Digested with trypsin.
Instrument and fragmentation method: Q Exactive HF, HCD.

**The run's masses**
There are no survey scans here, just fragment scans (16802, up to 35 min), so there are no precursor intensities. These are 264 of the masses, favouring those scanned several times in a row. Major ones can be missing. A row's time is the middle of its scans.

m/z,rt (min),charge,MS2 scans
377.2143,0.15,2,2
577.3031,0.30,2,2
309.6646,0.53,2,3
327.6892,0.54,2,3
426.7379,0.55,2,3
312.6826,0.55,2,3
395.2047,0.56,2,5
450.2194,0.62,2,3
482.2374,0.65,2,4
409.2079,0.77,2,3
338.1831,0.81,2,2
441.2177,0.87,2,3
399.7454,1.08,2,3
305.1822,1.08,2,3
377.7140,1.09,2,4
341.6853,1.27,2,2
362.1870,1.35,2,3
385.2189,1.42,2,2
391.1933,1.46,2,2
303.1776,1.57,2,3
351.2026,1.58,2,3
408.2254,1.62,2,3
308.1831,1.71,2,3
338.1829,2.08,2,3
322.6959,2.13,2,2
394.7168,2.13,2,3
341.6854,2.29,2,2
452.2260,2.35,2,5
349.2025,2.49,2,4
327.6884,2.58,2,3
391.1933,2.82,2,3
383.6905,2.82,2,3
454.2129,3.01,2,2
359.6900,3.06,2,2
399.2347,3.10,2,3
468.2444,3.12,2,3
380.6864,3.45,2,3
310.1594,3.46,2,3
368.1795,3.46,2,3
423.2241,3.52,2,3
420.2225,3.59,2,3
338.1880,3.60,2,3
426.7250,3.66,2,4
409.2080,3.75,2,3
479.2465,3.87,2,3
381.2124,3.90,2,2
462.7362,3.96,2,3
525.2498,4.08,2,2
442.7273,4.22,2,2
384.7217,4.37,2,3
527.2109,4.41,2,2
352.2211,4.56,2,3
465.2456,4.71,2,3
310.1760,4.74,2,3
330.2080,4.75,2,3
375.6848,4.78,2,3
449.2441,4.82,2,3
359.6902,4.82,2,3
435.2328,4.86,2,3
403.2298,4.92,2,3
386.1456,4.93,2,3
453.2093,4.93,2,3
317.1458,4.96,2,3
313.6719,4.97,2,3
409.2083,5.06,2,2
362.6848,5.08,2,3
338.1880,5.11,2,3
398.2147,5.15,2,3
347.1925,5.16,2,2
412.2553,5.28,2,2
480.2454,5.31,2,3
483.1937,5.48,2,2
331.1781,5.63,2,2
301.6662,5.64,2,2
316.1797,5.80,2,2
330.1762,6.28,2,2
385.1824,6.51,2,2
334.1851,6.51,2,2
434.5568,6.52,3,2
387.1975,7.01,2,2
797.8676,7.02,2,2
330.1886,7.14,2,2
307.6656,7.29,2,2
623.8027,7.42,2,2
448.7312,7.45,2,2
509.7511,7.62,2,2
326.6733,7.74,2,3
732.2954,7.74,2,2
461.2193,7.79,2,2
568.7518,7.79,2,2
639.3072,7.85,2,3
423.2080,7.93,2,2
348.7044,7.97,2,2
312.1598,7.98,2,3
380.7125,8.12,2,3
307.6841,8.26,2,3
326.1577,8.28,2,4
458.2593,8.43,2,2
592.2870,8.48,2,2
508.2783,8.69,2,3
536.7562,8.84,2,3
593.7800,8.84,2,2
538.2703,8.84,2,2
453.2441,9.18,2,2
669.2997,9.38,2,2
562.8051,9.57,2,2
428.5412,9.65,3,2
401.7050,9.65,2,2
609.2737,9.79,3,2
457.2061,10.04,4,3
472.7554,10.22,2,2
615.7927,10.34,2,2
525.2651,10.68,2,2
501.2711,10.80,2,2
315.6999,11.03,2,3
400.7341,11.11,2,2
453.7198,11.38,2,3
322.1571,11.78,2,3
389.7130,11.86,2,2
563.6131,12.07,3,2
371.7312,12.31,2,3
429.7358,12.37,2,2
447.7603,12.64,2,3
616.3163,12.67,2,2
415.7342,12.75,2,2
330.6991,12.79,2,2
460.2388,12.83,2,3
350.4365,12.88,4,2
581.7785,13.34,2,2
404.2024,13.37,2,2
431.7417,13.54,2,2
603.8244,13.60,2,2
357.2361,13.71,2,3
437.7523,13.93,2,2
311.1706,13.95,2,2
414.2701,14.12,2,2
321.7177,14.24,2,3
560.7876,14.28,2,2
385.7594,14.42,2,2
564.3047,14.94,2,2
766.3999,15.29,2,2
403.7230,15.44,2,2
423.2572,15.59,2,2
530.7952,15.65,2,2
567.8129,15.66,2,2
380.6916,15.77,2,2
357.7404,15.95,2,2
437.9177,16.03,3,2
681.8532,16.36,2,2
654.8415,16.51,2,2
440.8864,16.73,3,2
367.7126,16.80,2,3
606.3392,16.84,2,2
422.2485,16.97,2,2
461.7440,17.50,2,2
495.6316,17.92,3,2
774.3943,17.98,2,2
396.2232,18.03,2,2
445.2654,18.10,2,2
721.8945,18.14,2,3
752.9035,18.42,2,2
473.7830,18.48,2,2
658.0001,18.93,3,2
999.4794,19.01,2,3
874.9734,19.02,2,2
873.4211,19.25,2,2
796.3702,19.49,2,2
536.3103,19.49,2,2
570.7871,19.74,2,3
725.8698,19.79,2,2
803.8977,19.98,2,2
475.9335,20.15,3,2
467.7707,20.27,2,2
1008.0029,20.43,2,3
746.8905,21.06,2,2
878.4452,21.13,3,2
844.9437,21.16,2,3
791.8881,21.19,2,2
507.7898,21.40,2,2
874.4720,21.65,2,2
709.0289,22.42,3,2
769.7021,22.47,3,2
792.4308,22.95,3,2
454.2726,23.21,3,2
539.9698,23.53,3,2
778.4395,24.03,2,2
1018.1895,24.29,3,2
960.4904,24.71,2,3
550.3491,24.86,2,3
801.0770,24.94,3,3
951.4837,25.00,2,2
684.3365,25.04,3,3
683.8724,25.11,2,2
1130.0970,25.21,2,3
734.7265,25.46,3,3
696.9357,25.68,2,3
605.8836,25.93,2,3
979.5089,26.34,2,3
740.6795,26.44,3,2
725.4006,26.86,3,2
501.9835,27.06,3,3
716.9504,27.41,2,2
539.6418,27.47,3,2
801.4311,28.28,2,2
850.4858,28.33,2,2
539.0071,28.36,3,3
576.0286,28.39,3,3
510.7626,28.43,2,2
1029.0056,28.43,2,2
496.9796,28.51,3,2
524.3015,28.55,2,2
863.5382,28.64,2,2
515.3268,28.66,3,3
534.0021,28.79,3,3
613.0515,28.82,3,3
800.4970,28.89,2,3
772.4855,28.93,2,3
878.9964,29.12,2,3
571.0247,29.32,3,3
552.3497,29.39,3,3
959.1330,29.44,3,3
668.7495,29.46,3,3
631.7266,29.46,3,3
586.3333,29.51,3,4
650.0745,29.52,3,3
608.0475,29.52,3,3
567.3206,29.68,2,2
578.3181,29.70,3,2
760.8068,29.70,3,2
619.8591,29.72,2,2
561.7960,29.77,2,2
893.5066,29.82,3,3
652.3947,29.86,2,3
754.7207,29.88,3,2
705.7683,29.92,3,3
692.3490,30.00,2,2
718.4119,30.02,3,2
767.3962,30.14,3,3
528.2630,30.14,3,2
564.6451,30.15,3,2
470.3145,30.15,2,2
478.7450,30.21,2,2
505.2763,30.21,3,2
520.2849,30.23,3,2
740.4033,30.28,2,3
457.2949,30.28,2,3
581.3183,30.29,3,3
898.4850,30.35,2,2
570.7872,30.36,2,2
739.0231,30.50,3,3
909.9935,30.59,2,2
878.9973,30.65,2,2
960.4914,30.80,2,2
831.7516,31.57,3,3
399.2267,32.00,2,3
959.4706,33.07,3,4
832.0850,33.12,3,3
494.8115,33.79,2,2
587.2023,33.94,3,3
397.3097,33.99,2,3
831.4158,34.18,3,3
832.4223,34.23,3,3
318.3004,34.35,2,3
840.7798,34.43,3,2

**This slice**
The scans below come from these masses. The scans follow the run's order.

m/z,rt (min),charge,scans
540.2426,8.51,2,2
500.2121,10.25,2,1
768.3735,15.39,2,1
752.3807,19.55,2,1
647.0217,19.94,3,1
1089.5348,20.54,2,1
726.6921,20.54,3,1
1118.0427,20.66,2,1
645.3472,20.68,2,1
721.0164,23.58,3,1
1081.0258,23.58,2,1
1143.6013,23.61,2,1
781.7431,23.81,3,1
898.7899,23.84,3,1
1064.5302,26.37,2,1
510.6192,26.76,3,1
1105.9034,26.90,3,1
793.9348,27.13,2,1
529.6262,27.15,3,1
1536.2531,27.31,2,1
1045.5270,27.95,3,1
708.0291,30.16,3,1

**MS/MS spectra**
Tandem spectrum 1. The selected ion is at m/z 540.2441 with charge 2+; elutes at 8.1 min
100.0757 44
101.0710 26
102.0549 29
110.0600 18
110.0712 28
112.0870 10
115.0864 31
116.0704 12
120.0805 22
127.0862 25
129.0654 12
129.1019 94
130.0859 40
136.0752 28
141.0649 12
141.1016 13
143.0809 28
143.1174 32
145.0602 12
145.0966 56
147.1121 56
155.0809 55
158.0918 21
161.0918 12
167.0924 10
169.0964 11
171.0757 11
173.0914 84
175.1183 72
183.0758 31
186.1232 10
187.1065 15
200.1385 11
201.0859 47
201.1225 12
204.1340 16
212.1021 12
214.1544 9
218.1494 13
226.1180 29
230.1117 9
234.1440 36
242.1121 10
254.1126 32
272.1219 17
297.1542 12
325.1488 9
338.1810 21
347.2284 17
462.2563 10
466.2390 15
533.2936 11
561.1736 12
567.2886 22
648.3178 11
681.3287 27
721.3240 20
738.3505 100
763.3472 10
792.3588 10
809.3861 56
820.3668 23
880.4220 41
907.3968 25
Peak assignments: 147.1121 -> y1, 234.1440 -> y2, 347.2284 -> y3, 462.2563 -> y4, 533.2936 -> y5, 648.3178 -> y6, 763.3472 -> y7, 820.3668 -> y8, 907.3968 -> y9, 173.0914 -> b2, 129.1019 -> y1-18, 130.0859 -> y1-17, 155.0809 -> b2-18, 242.1121 -> b3-18, 145.0966 -> a2
Best match: ATSGDDADISK, probability 99%

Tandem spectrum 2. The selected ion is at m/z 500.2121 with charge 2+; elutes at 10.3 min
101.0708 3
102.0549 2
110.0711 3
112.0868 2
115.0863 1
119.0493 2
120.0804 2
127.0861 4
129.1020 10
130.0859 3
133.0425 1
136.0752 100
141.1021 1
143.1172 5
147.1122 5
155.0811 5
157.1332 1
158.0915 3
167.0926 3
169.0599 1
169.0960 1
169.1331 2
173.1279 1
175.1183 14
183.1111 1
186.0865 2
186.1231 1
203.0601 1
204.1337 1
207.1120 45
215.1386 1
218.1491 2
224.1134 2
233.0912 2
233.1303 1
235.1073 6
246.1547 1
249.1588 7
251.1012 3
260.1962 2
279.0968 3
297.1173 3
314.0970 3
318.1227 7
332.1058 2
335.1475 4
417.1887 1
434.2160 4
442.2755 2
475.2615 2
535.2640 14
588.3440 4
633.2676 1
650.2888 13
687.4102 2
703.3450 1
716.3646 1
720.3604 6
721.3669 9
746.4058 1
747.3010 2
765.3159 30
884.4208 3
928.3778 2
Peak assignments: 175.1183 -> y1, 335.1475 -> y2, 434.2160 -> y3, 535.2640 -> y4, 650.2888 -> y5, 765.3159 -> y6, 928.3778 -> y7, 235.1073 -> b2, 158.0915 -> y1-17, 318.1227 -> y2-17, 417.1887 -> y3-17, 633.2676 -> y5-17, 747.3010 -> y6-18, 207.1120 -> a2, 251.1012 -> YD-28 internal, 279.0968 -> YD internal, 314.0970 -> DDT-18 internal, 332.1058 -> DDT internal, 112.0868 -> imm. R-17, 133.0425 -> imm. C(cam), 136.0752 -> imm. Y
Best match: AYDDTVC[Carbamidomethyl]R, probability 99%

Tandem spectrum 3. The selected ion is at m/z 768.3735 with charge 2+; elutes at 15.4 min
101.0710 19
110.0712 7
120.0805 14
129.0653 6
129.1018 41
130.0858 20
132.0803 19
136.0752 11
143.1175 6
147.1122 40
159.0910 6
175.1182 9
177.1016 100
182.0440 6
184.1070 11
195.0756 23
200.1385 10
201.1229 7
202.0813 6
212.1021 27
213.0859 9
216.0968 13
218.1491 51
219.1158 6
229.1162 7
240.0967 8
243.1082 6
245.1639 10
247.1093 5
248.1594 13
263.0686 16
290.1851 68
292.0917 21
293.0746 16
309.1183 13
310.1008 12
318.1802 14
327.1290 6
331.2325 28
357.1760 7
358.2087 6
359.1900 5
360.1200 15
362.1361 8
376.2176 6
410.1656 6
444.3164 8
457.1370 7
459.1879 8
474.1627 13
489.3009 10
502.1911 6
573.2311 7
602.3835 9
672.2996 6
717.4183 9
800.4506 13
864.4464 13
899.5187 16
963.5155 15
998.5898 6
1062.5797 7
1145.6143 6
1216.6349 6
Peak assignments: 147.1122 -> y1, 218.1491 -> y2, 331.2325 -> y3, 444.3164 -> y4, 602.3835 -> y6, 717.4183 -> y7, 864.4464 -> y8, 963.5155 -> y9, 1062.5797 -> y10, 212.1021 -> b2, 327.1290 -> b3, 474.1627 -> b4, 573.2311 -> b5, 672.2996 -> b6, 129.1018 -> y1-18, 130.0858 -> y1-17, 200.1385 -> y2-18, 201.1229 -> y2-17, 800.4506 -> y8-64, 899.5187 -> y9-64, 998.5898 -> y10-64, 1145.6143 -> y11-64, 195.0756 -> b2-17, 309.1183 -> b3-18, 310.1008 -> b3-17, 410.1656 -> b4-64, 457.1370 -> b4-17, 184.1070 -> a2, 360.1200 -> PDM[Oxidation] internal, 362.1361 -> DM[Oxidation]V internal, 459.1879 -> PDM[Oxidation]V internal
Best match: NPDM[Oxidation]VVM[Oxidation]DSAIIAK, probability 99%

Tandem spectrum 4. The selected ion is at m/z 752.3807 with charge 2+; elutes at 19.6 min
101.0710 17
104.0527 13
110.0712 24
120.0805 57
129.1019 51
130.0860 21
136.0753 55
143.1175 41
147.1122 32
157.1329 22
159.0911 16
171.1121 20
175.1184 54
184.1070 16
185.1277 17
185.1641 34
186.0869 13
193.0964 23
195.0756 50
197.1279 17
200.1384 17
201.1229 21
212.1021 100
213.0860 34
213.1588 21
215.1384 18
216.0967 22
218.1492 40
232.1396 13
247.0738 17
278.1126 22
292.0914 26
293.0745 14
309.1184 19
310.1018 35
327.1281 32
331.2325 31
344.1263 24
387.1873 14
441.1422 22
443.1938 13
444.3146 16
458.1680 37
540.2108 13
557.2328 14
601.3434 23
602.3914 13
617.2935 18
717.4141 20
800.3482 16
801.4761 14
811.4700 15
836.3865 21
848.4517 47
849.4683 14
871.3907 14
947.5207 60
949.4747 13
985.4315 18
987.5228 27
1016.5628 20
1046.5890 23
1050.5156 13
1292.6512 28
Relative to scan 3, this peptide measures about 31.99 Da lighter. The peaks in common include scan 3's b2, b3, y1, y2, y3, y4, y6 and y7.
Peak assignments: 147.1122 -> y1, 218.1492 -> y2, 331.2325 -> y3, 444.3146 -> y4, 602.3914 -> y6, 717.4141 -> y7, 848.4517 -> y8, 947.5207 -> y9, 1046.5890 -> y10, 1292.6512 -> y12, 212.1021 -> b2, 327.1281 -> b3, 458.1680 -> b4, 557.2328 -> b5, 129.1019 -> y1-18, 130.0860 -> y1-17, 200.1384 -> y2-18, 201.1229 -> y2-17, 195.0756 -> b2-17, 309.1184 -> b3-18, 310.1018 -> b3-17, 441.1422 -> b4-17, 540.2108 -> b5-17, 184.1070 -> a2, 157.1329 -> AI-28 internal, 185.1277 -> AI internal, 213.0860 -> PD internal, 247.0738 -> DM internal, 344.1263 -> PDM internal, 387.1873 -> DSAI internal, 443.1938 -> PDMV internal, 104.0527 -> imm. M
Best match: NPDMVVMDSAIIAK, probability 99%

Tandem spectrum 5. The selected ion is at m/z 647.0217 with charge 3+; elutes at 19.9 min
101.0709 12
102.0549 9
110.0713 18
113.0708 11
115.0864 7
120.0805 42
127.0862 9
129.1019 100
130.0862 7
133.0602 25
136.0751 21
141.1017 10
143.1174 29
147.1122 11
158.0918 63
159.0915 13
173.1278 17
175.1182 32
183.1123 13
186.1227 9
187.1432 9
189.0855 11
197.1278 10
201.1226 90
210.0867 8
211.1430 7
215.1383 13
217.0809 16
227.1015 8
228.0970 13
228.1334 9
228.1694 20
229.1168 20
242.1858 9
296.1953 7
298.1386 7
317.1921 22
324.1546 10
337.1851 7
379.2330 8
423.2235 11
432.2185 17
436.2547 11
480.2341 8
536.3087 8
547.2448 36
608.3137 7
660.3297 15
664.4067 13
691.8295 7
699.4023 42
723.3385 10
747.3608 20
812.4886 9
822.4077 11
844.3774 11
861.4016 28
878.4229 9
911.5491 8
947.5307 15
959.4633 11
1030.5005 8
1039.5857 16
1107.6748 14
Peak assignments: 175.1182 -> y1, 317.1921 -> y3, 432.2185 -> y4, 547.2448 -> y5, 660.3297 -> y6, 747.3608 -> y7, 861.4016 -> y8, 242.1858 -> b2, 664.4067 -> b6, 158.0918 -> y1-17, 844.3774 -> y8-17, 324.1546 -> PPE internal, 423.2235 -> PPEV internal, 536.3087 -> PPEVL internal, 102.0549 -> imm. E
Best match: KIPPEVLTSLNSIDDAAR, probability 99%

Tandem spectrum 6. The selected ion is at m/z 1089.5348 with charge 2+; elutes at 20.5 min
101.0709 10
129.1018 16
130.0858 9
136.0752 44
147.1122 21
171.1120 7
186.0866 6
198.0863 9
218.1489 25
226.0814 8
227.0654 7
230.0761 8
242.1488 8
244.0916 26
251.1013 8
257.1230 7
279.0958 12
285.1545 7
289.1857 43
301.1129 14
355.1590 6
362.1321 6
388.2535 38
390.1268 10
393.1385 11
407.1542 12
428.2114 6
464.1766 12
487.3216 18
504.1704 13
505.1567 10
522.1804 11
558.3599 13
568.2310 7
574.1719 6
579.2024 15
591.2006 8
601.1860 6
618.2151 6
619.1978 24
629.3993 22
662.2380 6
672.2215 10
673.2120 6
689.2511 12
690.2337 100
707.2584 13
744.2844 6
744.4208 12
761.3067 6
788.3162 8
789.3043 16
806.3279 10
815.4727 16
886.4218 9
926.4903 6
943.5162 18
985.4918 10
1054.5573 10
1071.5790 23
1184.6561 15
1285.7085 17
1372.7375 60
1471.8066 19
Peak assignments: 147.1122 -> y1, 218.1489 -> y2, 289.1857 -> y3, 388.2535 -> y4, 487.3216 -> y5, 558.3599 -> y6, 629.3993 -> y7, 744.4208 -> y8, 943.5162 -> y10, 1071.5790 -> y11, 1184.6561 -> y12, 1285.7085 -> y13, 1372.7375 -> y14, 1471.8066 -> y15, 244.0916 -> b2, 407.1542 -> b3, 522.1804 -> b4, 707.2584 -> b6, 806.3279 -> b7, 129.1018 -> y1-18, 130.0858 -> y1-17, 926.4903 -> y10-17, 1054.5573 -> y11-17, 226.0814 -> b2-18, 227.0654 -> b2-17, 390.1268 -> b3-17, 504.1704 -> b4-18, 505.1567 -> b4-17, 618.2151 -> b5-18, 619.1978 -> b5-17, 689.2511 -> b6-18, 690.2337 -> b6-17, 788.3162 -> b7-18, 789.3043 -> b7-17, 101.0709 -> a1, 171.1120 -> AV internal, 186.0866 -> NA internal, 230.0761 -> DN internal, 242.1488 -> LQ internal, 251.1013 -> DY-28 internal, 257.1230 -> QQ internal, 279.0958 -> DY internal, 285.1545 -> NAV internal, 301.1129 -> DNA internal, 393.1385 -> YDN internal, 464.1766 -> YDNA internal, 136.0752 -> imm. Y
Best match: QDYDNAVSTLQQADAAVVAAK, probability 99%

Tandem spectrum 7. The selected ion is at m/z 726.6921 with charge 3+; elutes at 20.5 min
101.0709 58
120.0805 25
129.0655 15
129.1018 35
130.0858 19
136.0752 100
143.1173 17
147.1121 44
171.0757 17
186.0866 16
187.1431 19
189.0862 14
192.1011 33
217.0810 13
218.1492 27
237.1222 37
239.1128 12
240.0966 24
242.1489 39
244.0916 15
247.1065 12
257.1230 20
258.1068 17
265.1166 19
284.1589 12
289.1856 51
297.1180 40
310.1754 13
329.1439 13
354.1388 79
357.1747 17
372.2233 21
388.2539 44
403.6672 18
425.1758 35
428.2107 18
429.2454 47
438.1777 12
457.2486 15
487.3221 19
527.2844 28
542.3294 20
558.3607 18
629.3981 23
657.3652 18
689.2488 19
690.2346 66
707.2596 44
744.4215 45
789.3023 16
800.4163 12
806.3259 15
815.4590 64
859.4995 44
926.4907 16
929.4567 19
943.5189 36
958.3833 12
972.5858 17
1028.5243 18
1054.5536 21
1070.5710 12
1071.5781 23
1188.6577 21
Same neutral mass as scan 6, at another charge and at about the same time. The peaks in common include that scan's y3, y4, y5, y6, y7, y8, y10 and y11.
Peak assignments: 147.1121 -> y1, 218.1492 -> y2, 289.1856 -> y3, 388.2539 -> y4, 487.3221 -> y5, 558.3607 -> y6, 629.3981 -> y7, 744.4215 -> y8, 815.4590 -> y9, 943.5189 -> y10, 1071.5781 -> y11, 244.0916 -> b2, 707.2596 -> b6, 806.3259 -> b7, 129.1018 -> y1-18, 130.0858 -> y1-17, 926.4907 -> y10-17, 1054.5536 -> y11-17, 527.2844 -> y11-18^2, 689.2488 -> b6-18, 690.2346 -> b6-17, 789.3023 -> b7-17, 101.0709 -> a1, 171.0757 -> ST-18 internal, 186.0866 -> NA internal, 189.0862 -> ST internal, 242.1489 -> LQ internal, 257.1230 -> QQ internal, 258.1068 -> ADA internal, 329.1439 -> ADAA internal, 357.1747 -> DAAV internal, 136.0752 -> imm. Y
Best match: QDYDNAVSTLQQADAAVVAAK, probability 99%

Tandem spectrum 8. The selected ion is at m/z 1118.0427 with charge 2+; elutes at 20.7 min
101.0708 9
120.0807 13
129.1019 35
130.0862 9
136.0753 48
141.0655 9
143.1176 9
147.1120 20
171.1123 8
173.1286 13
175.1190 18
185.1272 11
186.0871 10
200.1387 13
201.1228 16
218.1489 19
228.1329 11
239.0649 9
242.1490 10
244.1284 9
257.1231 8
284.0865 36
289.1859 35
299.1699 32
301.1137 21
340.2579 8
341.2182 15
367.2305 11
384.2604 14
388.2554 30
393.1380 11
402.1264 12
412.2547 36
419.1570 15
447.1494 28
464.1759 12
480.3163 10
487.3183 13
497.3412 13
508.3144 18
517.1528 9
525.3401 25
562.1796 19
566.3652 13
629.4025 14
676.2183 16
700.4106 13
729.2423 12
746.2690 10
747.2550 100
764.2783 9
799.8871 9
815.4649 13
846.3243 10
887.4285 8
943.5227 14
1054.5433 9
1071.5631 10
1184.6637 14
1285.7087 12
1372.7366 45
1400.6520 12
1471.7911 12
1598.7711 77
Peak assignments: 147.1120 -> y1, 218.1489 -> y2, 289.1859 -> y3, 388.2554 -> y4, 487.3183 -> y5, 629.4025 -> y7, 815.4649 -> y9, 943.5227 -> y10, 1071.5631 -> y11, 1184.6637 -> y12, 1285.7087 -> y13, 1372.7366 -> y14, 1471.7911 -> y15, 186.0871 -> b1, 301.1137 -> b2, 464.1759 -> b3, 764.2783 -> b6, 129.1019 -> y1-18, 130.0862 -> y1-17, 200.1387 -> y2-18, 201.1228 -> y2-17, 1054.5433 -> y11-17, 284.0865 -> b2-17, 447.1494 -> b3-17, 562.1796 -> b4-17, 676.2183 -> b5-17, 746.2690 -> b6-18, 747.2550 -> b6-17, 846.3243 -> b7-17, 143.1176 -> AV-28 internal, 171.1123 -> AV internal, 242.1490 -> LQ internal, 257.1231 -> QQ internal, 341.2182 -> AAVV internal, 393.1380 -> YDN internal, 101.0708 -> imm. Q, 136.0753 -> imm. Y
Best match: [Carbamidomethyl]-QDYDNAVSTLQQADAAVVAAK, probability 20% / QD[Carbamidomethyl]YDNAVSTLQQADAAVVAAK, probability 20%
Same sequence; the site is what is uncertain.

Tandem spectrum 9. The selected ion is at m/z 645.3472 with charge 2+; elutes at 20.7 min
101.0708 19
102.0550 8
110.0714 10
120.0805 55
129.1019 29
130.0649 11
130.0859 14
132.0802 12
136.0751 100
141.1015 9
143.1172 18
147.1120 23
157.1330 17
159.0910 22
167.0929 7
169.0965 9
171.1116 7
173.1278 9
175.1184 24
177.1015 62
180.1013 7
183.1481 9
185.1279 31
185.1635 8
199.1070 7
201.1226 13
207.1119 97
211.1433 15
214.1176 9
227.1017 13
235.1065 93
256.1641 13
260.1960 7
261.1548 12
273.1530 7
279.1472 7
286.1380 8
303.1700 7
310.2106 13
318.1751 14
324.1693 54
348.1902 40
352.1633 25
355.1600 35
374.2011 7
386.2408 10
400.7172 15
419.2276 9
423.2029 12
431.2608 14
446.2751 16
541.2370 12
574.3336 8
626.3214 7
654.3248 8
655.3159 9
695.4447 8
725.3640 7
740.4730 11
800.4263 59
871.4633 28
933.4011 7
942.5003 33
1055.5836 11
Peak assignments: 147.1120 -> y1, 260.1960 -> y2, 446.2751 -> y3, 574.3336 -> y4, 800.4263 -> y6, 400.7172 -> y6^2, 871.4633 -> y7, 942.5003 -> y8, 1055.5836 -> y9, 235.1065 -> b2, 348.1902 -> b3, 419.2276 -> b4, 129.1019 -> y1-18, 130.0859 -> y1-17, 207.1119 -> a2, 141.1015 -> AP-28 internal, 157.1330 -> LA-28 internal, 169.0965 -> AP internal, 185.1279 -> LA internal, 199.1070 -> PE-28 internal, 227.1017 -> PE internal, 256.1641 -> LAA internal, 355.1600 -> PEQ internal, 541.2370 -> PEQW internal, 654.3248 -> PEQWL internal, 101.0708 -> imm. Q, 102.0550 -> imm. E, 136.0751 -> imm. Y, 159.0910 -> imm. W
Best match: AYLAAPEQWLK, probability 99%

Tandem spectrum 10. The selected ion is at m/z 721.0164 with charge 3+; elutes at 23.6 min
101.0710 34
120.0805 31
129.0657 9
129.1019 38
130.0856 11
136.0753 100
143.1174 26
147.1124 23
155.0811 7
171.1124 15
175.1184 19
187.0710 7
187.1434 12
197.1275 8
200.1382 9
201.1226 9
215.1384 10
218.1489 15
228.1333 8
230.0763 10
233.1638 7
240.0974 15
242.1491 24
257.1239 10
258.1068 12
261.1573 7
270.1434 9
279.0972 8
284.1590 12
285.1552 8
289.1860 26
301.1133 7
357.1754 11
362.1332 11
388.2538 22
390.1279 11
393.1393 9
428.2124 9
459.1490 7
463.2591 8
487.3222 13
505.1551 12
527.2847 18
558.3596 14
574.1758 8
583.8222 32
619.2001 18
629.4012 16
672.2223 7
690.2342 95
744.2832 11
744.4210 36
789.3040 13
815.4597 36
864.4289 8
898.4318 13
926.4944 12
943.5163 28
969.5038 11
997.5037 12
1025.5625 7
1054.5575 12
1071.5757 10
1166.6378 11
Compared with scan 7, this peptide measures about 17.03 Da lighter. The peaks in common include that scan's y4, y5, y6, y7, y8, y9, y10 and y11. Moved by the same mass: that scan's b6 to 690.2342, b7 to 789.3040.
Peak assignments: 147.1124 -> y1, 218.1489 -> y2, 289.1860 -> y3, 388.2538 -> y4, 487.3222 -> y5, 558.3596 -> y6, 629.4012 -> y7, 744.4210 -> y8, 815.4597 -> y9, 943.5163 -> y10, 1071.5757 -> y11, 390.1279 -> b3, 505.1551 -> b4, 619.2001 -> b5, 690.2342 -> b6, 789.3040 -> b7, 129.1019 -> y1-18, 130.0856 -> y1-17, 200.1382 -> y2-18, 201.1226 -> y2-17, 926.4944 -> y10-17, 463.2591 -> y10-18^2, 1054.5575 -> y11-17, 527.2847 -> y11-18^2, 583.8222 -> y12-18^2, 672.2223 -> b6-18, 362.1332 -> a3, 143.1174 -> AV-28 internal, 171.1124 -> AV internal, 187.0710 -> AD internal, 187.1434 -> TL-28 internal, 197.1275 -> TL-18 internal, 215.1384 -> TL internal, 230.0763 -> DN internal, 242.1491 -> LQ internal, 257.1239 -> QQ internal, 258.1068 -> ADA internal, 279.0972 -> DY internal, 285.1552 -> NAV internal, 301.1133 -> DNA internal, 357.1754 -> DAAV internal, 393.1393 -> YDN internal, 101.0710 -> imm. Q, 136.0753 -> imm. Y
Best match: [Gln->pyro-Glu]-QDYDNAVSTLQQADAAVVAAK, probability 99%

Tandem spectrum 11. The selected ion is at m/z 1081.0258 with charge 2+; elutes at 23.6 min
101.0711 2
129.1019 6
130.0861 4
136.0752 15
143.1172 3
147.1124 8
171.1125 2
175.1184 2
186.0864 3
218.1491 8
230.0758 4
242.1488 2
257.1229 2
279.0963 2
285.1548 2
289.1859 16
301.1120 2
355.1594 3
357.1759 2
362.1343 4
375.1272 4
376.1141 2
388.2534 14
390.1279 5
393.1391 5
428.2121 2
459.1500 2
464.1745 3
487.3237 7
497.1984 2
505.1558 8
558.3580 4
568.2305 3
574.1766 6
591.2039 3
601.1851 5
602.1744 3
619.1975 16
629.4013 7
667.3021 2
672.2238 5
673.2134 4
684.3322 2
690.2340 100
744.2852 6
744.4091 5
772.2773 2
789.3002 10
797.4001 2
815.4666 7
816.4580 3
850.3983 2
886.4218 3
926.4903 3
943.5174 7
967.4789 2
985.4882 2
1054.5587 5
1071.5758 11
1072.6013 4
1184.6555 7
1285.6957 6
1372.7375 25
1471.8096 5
The same neutral mass as scan 10, in a different charge state and at about the same time. Shared peaks include scan 10's y3, y4, y5, y6, y7, y9, y10 and y11.
Peak assignments: 147.1124 -> y1, 218.1491 -> y2, 289.1859 -> y3, 388.2534 -> y4, 487.3237 -> y5, 558.3580 -> y6, 629.4013 -> y7, 815.4666 -> y9, 943.5174 -> y10, 1071.5758 -> y11, 1184.6555 -> y12, 1285.6957 -> y13, 1372.7375 -> y14, 1471.8096 -> y15, 390.1279 -> b3, 505.1558 -> b4, 619.1975 -> b5, 690.2340 -> b6, 789.3002 -> b7, 129.1019 -> y1-18, 130.0861 -> y1-17, 926.4903 -> y10-17, 1054.5587 -> y11-17, 601.1851 -> b5-18, 602.1744 -> b5-17, 672.2238 -> b6-18, 673.2134 -> b6-17, 772.2773 -> b7-17, 362.1343 -> a3, 591.2039 -> a5, 143.1172 -> AV-28 internal, 171.1125 -> AV internal, 186.0864 -> NA internal, 230.0758 -> DN internal, 242.1488 -> LQ internal, 257.1229 -> QQ internal, 279.0963 -> DY internal, 285.1548 -> NAV internal, 301.1120 -> DNA internal, 357.1759 -> DAAV internal, 393.1391 -> YDN internal, 464.1745 -> YDNA internal, 101.0711 -> imm. Q, 136.0752 -> imm. Y
Best match: [Gln->pyro-Glu]-QDYDNAVSTLQQADAAVVAAK, probability 99%

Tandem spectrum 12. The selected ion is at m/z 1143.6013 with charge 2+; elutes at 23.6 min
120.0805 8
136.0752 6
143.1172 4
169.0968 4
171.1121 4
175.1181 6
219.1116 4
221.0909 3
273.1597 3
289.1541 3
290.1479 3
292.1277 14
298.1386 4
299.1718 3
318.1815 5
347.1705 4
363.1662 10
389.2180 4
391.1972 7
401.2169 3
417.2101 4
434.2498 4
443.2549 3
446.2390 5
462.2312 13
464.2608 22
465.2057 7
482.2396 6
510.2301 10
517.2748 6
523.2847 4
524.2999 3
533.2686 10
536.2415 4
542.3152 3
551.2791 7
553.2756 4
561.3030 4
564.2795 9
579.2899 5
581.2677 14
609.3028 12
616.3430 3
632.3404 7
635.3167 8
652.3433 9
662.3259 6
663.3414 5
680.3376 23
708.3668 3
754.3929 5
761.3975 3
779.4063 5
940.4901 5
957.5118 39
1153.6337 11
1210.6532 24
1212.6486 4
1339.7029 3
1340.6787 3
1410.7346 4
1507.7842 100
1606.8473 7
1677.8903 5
Peak assignments: 175.1181 -> y1, 464.2608 -> y4, 579.2899 -> y5, 957.5118 -> y9, 1153.6337 -> y11, 1210.6532 -> y12, 1339.7029 -> y13, 1410.7346 -> y14, 1507.7842 -> y15, 754.3929 -> y15^2, 1606.8473 -> y16, 1677.8903 -> y17, 171.1121 -> b2, 318.1815 -> b3, 389.2180 -> b4, 446.2390 -> b5, 609.3028 -> b6, 680.3376 -> b7, 779.4063 -> b8, 940.4901 -> y9-17, 662.3259 -> b7-18, 761.3975 -> b8-18, 143.1172 -> a2, 652.3433 -> a7, 169.0968 -> PA internal, 219.1116 -> AF internal, 221.0909 -> GY internal, 290.1479 -> AFA internal, 292.1277 -> AGY internal, 298.1386 -> PAE internal, 347.1705 -> AFAG internal, 363.1662 -> AGYA internal, 391.1972 -> GYAV internal, 551.2791 -> PAEGPV internal, 120.0805 -> imm. F, 136.0752 -> imm. Y
Best match: VAFAGYAVPAEGPVPPAIDFAAR, probability 99%

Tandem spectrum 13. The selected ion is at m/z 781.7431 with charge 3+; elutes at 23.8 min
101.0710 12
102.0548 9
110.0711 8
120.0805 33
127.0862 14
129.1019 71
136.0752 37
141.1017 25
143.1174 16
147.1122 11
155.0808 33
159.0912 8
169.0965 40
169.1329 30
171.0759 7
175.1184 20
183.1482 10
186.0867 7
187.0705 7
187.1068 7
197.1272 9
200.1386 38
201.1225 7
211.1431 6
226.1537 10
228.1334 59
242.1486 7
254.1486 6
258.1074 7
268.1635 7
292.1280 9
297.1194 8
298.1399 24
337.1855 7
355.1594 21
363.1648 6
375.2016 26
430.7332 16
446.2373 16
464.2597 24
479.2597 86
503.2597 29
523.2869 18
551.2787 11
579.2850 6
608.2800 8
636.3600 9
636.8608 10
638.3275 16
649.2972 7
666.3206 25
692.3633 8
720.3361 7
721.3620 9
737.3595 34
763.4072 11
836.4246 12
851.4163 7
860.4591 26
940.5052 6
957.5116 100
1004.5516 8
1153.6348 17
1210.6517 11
Against scan 12, this peptide measures about 57.02 Da heavier. Recurring here: that scan's y1, y4, y5, y9, y11 and y12. Shifted by that mass: that scan's b2 to 228.1334, b3 to 375.2016, b4 to 446.2373, b5 to 503.2597, b6 to 666.3206.
Peak assignments: 175.1184 -> y1, 464.2597 -> y4, 579.2850 -> y5, 692.3633 -> y6, 763.4072 -> y7, 860.4591 -> y8, 430.7332 -> y8^2, 957.5116 -> y9, 479.2597 -> y9^2, 1153.6348 -> y11, 1210.6517 -> y12, 228.1334 -> b2, 375.2016 -> b3, 446.2373 -> b4, 503.2597 -> b5, 666.3206 -> b6, 737.3595 -> b7, 836.4246 -> b8, 129.1019 -> a1, 200.1386 -> a2, 638.3275 -> a6, 127.0862 -> GP-28 internal, 141.1017 -> PA-28 internal, 155.0808 -> GP internal, 169.0965 -> PA internal, 169.1329 -> VP-28 internal, 187.0705 -> EG internal, 197.1272 -> VP internal, 254.1486 -> GPV internal, 258.1074 -> AEG internal, 268.1635 -> AVP internal, 292.1280 -> AGY internal, 298.1399 -> PAE internal, 355.1594 -> PAEG internal, 363.1648 -> AGYA internal, 551.2787 -> PAEGPV internal, 102.0548 -> imm. E, 120.0805 -> imm. F, 136.0752 -> imm. Y
Best match: [Carbamidomethyl]-VAFAGYAVPAEGPVPPAIDFAAR, probability 75%

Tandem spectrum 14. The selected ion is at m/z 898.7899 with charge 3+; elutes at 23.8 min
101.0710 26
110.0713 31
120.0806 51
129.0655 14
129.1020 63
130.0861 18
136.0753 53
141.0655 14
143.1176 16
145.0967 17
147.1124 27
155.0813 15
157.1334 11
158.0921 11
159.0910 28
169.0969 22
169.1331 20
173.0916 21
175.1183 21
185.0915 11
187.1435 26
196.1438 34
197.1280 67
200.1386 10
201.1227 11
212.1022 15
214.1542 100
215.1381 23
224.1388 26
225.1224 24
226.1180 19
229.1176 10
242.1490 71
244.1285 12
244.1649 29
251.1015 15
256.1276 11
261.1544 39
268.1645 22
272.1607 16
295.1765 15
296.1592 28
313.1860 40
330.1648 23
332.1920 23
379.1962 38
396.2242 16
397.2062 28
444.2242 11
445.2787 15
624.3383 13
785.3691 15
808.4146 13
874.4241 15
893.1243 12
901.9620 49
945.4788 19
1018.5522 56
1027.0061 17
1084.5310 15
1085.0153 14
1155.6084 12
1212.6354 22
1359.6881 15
Peak assignments: 147.1124 -> y1, 261.1544 -> y2, 332.1920 -> y3, 445.2787 -> y4, 808.4146 -> y7, 1018.5522 -> y9, 1155.6084 -> y10, 1212.6354 -> y11, 1359.6881 -> y12, 901.9620 -> y16^2, 945.4788 -> y17^2, 1027.0061 -> y18^2, 1084.5310 -> y19^2, 242.1490 -> b2, 313.1860 -> b3, 129.1020 -> y1-18, 130.0861 -> y1-17, 244.1285 -> y2-17, 224.1388 -> b2-18, 225.1224 -> b2-17, 295.1765 -> b3-18, 296.1592 -> b3-17, 396.2242 -> b4-18, 397.2062 -> b4-17, 624.3383 -> b6-18, 874.4241 -> b8-18, 101.0710 -> a1, 214.1542 -> a2, 145.0967 -> AT-28 internal, 155.0813 -> AT-18 internal, 169.0969 -> PA internal, 173.0916 -> AT internal, 185.0915 -> SP internal, 187.1435 -> TL-28 internal, 197.1280 -> TL-18 internal, 201.1227 -> LS internal, 215.1381 -> TL internal, 229.1176 -> LD internal, 251.1015 -> YS internal, 256.1276 -> SPA internal, 330.1648 -> TLD internal, 444.2242 -> PAFQ internal, 110.0713 -> imm. H, 120.0806 -> imm. F, 136.0753 -> imm. Y
Best match: QLATLDYSPAFQFGHPLSFELANK, probability 99%

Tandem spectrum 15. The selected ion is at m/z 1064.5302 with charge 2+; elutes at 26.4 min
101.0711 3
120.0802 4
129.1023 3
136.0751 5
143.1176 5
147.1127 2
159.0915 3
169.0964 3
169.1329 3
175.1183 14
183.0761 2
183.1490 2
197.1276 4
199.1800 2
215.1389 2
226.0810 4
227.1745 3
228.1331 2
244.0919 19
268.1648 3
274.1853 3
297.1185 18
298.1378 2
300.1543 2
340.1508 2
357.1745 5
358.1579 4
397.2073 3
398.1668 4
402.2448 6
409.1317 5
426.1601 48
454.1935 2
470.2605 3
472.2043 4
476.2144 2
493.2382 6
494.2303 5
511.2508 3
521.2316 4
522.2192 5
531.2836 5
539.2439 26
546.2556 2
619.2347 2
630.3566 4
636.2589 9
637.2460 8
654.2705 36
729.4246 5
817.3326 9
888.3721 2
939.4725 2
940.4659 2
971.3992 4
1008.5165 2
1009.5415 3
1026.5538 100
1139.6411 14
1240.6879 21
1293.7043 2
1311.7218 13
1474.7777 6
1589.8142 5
Peak assignments: 175.1183 -> y1, 274.1853 -> y2, 402.2448 -> y3, 531.2836 -> y4, 630.3566 -> y5, 729.4246 -> y6, 1026.5538 -> y9, 1139.6411 -> y10, 1240.6879 -> y11, 1311.7218 -> y12, 1474.7777 -> y13, 1589.8142 -> y14, 183.0761 -> b2, 297.1185 -> b3, 426.1601 -> b4, 539.2439 -> b5, 654.2705 -> b6, 817.3326 -> b7, 888.3721 -> b8, 1293.7043 -> y12-18, 409.1317 -> b4-17, 521.2316 -> b5-18, 522.2192 -> b5-17, 636.2589 -> b6-18, 637.2460 -> b6-17, 971.3992 -> b9-18, 398.1668 -> a4, 511.2508 -> a5, 169.0964 -> PA internal, 197.1276 -> TL-18 internal, 215.1389 -> TL internal, 226.0810 -> NE-18 internal, 228.1331 -> QV internal, 244.0919 -> NE internal, 298.1378 -> PAE internal, 300.1543 -> AEV internal, 340.1508 -> ELD-18 internal, 357.1745 -> NEL internal, 358.1579 -> ELD internal, 397.2073 -> PAEV internal, 472.2043 -> NELD internal, 101.0711 -> imm. Q, 136.0751 -> imm. Y
Best match: [Gln->pyro-Glu]-QANELDYATLPAEVVEQVR, probability 99%

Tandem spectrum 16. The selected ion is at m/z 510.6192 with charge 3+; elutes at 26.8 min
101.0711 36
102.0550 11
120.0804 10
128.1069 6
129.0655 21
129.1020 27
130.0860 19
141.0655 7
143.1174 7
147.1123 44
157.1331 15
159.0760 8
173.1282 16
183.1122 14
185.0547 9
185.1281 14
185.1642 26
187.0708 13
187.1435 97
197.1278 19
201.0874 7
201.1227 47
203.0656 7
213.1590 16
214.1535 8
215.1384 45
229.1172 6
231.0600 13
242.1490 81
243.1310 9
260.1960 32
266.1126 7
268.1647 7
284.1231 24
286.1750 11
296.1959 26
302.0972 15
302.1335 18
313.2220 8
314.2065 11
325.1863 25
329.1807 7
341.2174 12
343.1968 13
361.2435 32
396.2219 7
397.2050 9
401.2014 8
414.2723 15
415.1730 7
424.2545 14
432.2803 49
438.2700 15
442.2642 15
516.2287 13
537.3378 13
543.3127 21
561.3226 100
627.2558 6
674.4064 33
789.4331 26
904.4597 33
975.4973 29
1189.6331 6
Peak assignments: 147.1123 -> y1, 260.1960 -> y2, 361.2435 -> y3, 432.2803 -> y4, 561.3226 -> y5, 674.4064 -> y6, 789.4331 -> y7, 904.4597 -> y8, 975.4973 -> y9, 1189.6331 -> y11, 129.0655 -> b2, 242.1490 -> b3, 341.2174 -> b4, 442.2642 -> b5, 129.1020 -> y1-18, 130.0860 -> y1-17, 414.2723 -> y4-18, 543.3127 -> y5-18, 424.2545 -> b5-18, 537.3378 -> b6-18, 101.0711 -> a2, 214.1535 -> a3, 313.2220 -> a4, 157.1331 -> AI-28 internal, 159.0760 -> AD-28 internal, 173.1282 -> VT-28 internal, 183.1122 -> VT-18 internal, 185.1281 -> AI internal, 185.1642 -> IV-28 internal, 187.0708 -> AD internal, 187.1435 -> TL-28 internal, 197.1278 -> TL-18 internal, 201.0874 -> EA internal, 201.1227 -> VT internal, 203.0656 -> DD-28 internal, 213.1590 -> IV internal, 215.1384 -> TL internal, 229.1172 -> DI internal, 231.0600 -> DD internal, 243.1310 -> IE internal, 268.1647 -> TLA-18 internal, 284.1231 -> EAT-18 internal, 286.1750 -> TLA internal, 296.1959 -> IVT-18 internal, 302.0972 -> ADD internal, 302.1335 -> EAT internal, 314.2065 -> IVT internal, 401.2014 -> TLAD internal, 102.0550 -> imm. E
Best match: GAIVTLADDIEATLK, probability 99%

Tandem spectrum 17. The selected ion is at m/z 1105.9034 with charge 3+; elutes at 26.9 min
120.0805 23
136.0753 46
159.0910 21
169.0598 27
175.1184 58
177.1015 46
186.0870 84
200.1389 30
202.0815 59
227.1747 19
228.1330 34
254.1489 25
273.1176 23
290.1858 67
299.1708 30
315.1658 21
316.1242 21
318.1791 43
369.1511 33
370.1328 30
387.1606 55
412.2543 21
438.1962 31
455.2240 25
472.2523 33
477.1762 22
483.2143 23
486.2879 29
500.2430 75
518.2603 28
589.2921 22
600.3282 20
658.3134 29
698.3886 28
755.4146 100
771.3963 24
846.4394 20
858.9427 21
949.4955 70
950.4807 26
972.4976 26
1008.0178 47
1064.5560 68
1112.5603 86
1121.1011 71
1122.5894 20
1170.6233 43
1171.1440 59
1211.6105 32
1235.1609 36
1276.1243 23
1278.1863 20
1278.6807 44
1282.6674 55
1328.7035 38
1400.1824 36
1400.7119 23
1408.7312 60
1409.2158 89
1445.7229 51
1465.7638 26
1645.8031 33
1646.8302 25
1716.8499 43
Peak assignments: 175.1184 -> y1, 698.3886 -> y6, 755.4146 -> y7, 949.4955 -> y8, 1112.5603 -> y9, 1211.6105 -> y10, 1282.6674 -> y11, 1445.7229 -> y12, 1645.8031 -> y14, 1716.8499 -> y15, 858.9427 -> y15^2, 972.4976 -> y17^2, 1008.0178 -> y18^2, 1064.5560 -> y19^2, 1121.1011 -> y20^2, 1170.6233 -> y21^2, 1278.1863 -> y23^2, 1328.7035 -> y24^2, 1408.7312 -> y25^2, 186.0870 -> b2, 273.1176 -> b3, 387.1606 -> b4, 500.2430 -> b5, 771.3963 -> y13-17^2, 1400.1824 -> y25-17^2, 169.0598 -> b2-17, 369.1511 -> b4-18, 370.1328 -> b4-17, 483.2143 -> b5-17, 472.2523 -> a5, 200.1389 -> NI-28 internal, 202.0815 -> NS internal, 227.1747 -> LL internal, 228.1330 -> NI internal, 299.1708 -> LAN internal, 315.1658 -> SNI internal, 316.1242 -> NSN internal, 412.2543 -> LLAN internal, 477.1762 -> C[Carbamidomethyl]TSQ internal, 136.0753 -> imm. Y, 1278.6807 -> y23^2 iso1
Best match: ANSNIC[Carbamidomethyl]TSQVLLANIASLYAVYH[Carbamidomethyl]GPQGLQR, probability 90%

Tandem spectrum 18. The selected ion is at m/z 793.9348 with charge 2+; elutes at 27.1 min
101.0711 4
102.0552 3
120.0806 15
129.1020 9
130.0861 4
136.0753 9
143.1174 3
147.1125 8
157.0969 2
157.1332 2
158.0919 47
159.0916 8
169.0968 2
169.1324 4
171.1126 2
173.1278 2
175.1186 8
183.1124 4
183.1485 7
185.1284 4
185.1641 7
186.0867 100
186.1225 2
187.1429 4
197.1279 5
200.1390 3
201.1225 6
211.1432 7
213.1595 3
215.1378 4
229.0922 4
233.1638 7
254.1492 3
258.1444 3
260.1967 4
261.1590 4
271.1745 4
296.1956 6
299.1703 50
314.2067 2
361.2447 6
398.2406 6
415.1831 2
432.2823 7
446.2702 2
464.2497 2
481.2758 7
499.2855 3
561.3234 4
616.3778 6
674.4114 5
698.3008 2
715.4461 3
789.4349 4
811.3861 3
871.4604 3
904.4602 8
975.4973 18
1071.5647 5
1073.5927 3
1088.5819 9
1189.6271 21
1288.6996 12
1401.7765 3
Compared with scan 16, the neutral mass is about 57.02 Da heavier. Recurring here: that scan's y3, y4, y5, y6, y7, y8, y9 and y11. Shifted by that mass: that scan's b2 to 186.0867, b3 to 299.1703, b4 to 398.2406, b5 to 499.2855.
Peak assignments: 147.1125 -> y1, 260.1967 -> y2, 361.2447 -> y3, 432.2823 -> y4, 561.3234 -> y5, 674.4114 -> y6, 789.4349 -> y7, 904.4602 -> y8, 975.4973 -> y9, 1088.5819 -> y10, 1189.6271 -> y11, 1288.6996 -> y12, 1401.7765 -> y13, 186.0867 -> b2, 299.1703 -> b3, 398.2406 -> b4, 499.2855 -> b5, 129.1020 -> y1-18, 130.0861 -> y1-17, 1071.5647 -> y10-17, 481.2758 -> b5-18, 158.0919 -> a2, 271.1745 -> a3, 157.1332 -> AI-28 internal, 173.1278 -> VT-28 internal, 183.1124 -> VT-18 internal, 185.1284 -> AI internal, 185.1641 -> IV-28 internal, 187.1429 -> TL-28 internal, 197.1279 -> TL-18 internal, 201.1225 -> VT internal, 213.1595 -> IV internal, 215.1378 -> TL internal, 296.1956 -> IVT-18 internal, 314.2067 -> IVT internal, 415.1831 -> LADD internal, 102.0552 -> imm. E
Best match: [Carbamidomethyl]-GAIVTLADDIEATLK, probability 70%

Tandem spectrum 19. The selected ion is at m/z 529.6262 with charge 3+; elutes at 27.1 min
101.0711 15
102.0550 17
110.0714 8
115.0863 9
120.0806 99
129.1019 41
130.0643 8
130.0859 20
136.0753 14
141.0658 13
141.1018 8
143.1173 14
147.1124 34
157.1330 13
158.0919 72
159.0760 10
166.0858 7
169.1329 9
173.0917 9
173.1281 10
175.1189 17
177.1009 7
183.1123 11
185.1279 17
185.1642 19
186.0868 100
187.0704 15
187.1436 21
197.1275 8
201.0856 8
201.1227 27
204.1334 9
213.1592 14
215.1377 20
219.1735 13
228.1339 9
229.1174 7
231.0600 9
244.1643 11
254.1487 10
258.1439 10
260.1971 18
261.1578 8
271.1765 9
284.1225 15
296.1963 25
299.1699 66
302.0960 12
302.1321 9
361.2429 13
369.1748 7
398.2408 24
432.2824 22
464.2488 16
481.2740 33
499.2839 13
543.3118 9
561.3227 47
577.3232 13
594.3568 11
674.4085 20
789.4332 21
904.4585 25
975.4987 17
Compared with scan 16, this peptide measures about 57.02 Da heavier. The peaks in common include scan 16's y2, y3, y4, y5, y6, y7, y8 and y9. Shifted by that mass: scan 16's b2 to 186.0868, b3 to 299.1699, b4 to 398.2408, b5 to 499.2839.
Peak assignments: 147.1124 -> y1, 260.1971 -> y2, 361.2429 -> y3, 432.2824 -> y4, 561.3227 -> y5, 674.4085 -> y6, 789.4332 -> y7, 904.4585 -> y8, 975.4987 -> y9, 186.0868 -> b2, 299.1699 -> b3, 398.2408 -> b4, 499.2839 -> b5, 129.1019 -> y1-18, 130.0859 -> y1-17, 543.3118 -> y5-18, 481.2740 -> b5-18, 594.3568 -> b6-18, 158.0919 -> a2, 271.1765 -> a3, 157.1330 -> AI-28 internal, 159.0760 -> AD-28 internal, 173.0917 -> AT internal, 173.1281 -> VT-28 internal, 183.1123 -> VT-18 internal, 185.1279 -> AI internal, 185.1642 -> IV-28 internal, 187.0704 -> AD internal, 187.1436 -> TL-28 internal, 197.1275 -> TL-18 internal, 201.0856 -> EA internal, 201.1227 -> VT internal, 213.1592 -> IV internal, 215.1377 -> TL internal, 229.1174 -> DI internal, 231.0600 -> DD internal, 284.1225 -> EAT-18 internal, 302.0960 -> ADD internal, 302.1321 -> EAT internal, 102.0550 -> imm. E
Best match: [Carbamidomethyl]-GAIVTLADDIEATLK, probability 75%

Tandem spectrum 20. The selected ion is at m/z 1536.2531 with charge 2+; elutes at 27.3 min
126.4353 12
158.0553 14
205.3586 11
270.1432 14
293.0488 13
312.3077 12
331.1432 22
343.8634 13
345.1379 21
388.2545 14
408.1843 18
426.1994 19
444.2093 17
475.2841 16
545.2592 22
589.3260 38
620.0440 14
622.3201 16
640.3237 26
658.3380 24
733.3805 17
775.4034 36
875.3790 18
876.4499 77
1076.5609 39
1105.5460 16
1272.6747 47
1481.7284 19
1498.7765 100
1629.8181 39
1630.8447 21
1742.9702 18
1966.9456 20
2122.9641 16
Peak assignments: no assignments
Best match: none found

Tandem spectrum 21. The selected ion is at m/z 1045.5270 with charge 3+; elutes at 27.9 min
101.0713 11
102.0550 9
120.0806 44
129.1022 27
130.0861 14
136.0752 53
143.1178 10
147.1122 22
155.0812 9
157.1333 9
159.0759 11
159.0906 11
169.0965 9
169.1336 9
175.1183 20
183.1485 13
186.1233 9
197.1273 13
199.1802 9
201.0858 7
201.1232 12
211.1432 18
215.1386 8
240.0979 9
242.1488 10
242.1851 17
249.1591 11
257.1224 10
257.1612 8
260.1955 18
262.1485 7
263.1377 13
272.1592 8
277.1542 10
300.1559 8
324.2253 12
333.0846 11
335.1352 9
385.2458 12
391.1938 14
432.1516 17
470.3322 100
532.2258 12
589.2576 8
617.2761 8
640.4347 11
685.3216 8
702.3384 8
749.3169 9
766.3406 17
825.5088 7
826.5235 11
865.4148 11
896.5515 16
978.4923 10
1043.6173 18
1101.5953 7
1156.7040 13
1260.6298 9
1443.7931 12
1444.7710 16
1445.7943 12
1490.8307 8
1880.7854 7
Peak assignments: 147.1122 -> y1, 260.1955 -> y2, 470.3322 -> y4, 640.4347 -> y6, 825.5088 -> y8, 896.5515 -> y9, 1043.6173 -> y10, 1156.7040 -> y11, 1490.8307 -> y14, 277.1542 -> b2, 766.3406 -> b6, 865.4148 -> b7, 978.4923 -> b8, 129.1022 -> y1-18, 130.0861 -> y1-17, 242.1851 -> y2-18, 702.3384 -> b6-64, 749.3169 -> b6-17, 249.1591 -> a2, 169.1336 -> VP-28 internal, 183.1485 -> PL-28 internal, 197.1273 -> VP internal, 201.0858 -> AE internal, 201.1232 -> IS internal, 211.1432 -> PL internal, 242.1488 -> AAV internal, 257.1224 -> ANA internal, 324.2253 -> PLL internal, 335.1352 -> YGN internal, 391.1938 -> NYL internal, 102.0550 -> imm. E, 120.0806 -> imm. F, 136.0752 -> imm. Y
Best match: LYEM[Oxidation]NVVISDTAEYGNYLFANAAVPLLK, probability 90%

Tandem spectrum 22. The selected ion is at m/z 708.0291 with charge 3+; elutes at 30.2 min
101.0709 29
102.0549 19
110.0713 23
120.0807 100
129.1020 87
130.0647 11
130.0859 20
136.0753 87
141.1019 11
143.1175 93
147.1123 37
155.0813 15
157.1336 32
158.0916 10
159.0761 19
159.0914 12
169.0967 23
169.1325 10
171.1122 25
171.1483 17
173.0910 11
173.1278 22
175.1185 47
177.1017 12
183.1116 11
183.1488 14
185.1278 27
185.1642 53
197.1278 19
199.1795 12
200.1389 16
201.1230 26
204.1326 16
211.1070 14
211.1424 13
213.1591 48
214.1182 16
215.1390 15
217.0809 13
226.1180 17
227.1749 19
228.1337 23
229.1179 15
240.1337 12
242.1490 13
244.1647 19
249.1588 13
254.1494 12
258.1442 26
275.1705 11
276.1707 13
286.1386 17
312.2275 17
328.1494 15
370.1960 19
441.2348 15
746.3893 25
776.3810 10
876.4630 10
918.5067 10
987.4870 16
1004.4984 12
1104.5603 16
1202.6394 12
Peak assignments: no assignments
Best match: unknown

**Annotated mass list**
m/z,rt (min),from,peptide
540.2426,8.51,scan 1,ATSGDDADISK
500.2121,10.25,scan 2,AYDDTVC[Carbamidomethyl]R
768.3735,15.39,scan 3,NPDM[Oxidation]VVM[Oxidation]DSAIIAK
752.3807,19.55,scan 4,NPDMVVMDSAIIAK
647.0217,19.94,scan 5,KIPPEVLTSLNSIDDAAR
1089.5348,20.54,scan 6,QDYDNAVSTLQQADAAVVAAK
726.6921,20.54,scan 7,QDYDNAVSTLQQADAAVVAAK
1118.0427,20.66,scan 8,[Carbamidomethyl]-QDYDNAVSTLQQADAAVVAAK (only a guess)
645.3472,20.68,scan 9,AYLAAPEQWLK
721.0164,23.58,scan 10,[Gln->pyro-Glu]-QDYDNAVSTLQQADAAVVAAK
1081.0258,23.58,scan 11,[Gln->pyro-Glu]-QDYDNAVSTLQQADAAVVAAK
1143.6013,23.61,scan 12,VAFAGYAVPAEGPVPPAIDFAAR
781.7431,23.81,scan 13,[Carbamidomethyl]-VAFAGYAVPAEGPVPPAIDFAAR (uncertain)
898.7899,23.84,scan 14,QLATLDYSPAFQFGHPLSFELANK
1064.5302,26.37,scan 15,[Gln->pyro-Glu]-QANELDYATLPAEVVEQVR
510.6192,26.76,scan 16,GAIVTLADDIEATLK
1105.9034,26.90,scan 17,ANSNIC[Carbamidomethyl]TSQVLLANIASLYAVYH[Carbamidomethyl]GPQGLQR
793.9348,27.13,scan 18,[Carbamidomethyl]-GAIVTLADDIEATLK (uncertain)
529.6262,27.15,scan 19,[Carbamidomethyl]-GAIVTLADDIEATLK (uncertain)
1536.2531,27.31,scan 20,unassigned
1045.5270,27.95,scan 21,LYEM[Oxidation]NVVISDTAEYGNYLFANAAVPLLK
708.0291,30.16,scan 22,unassigned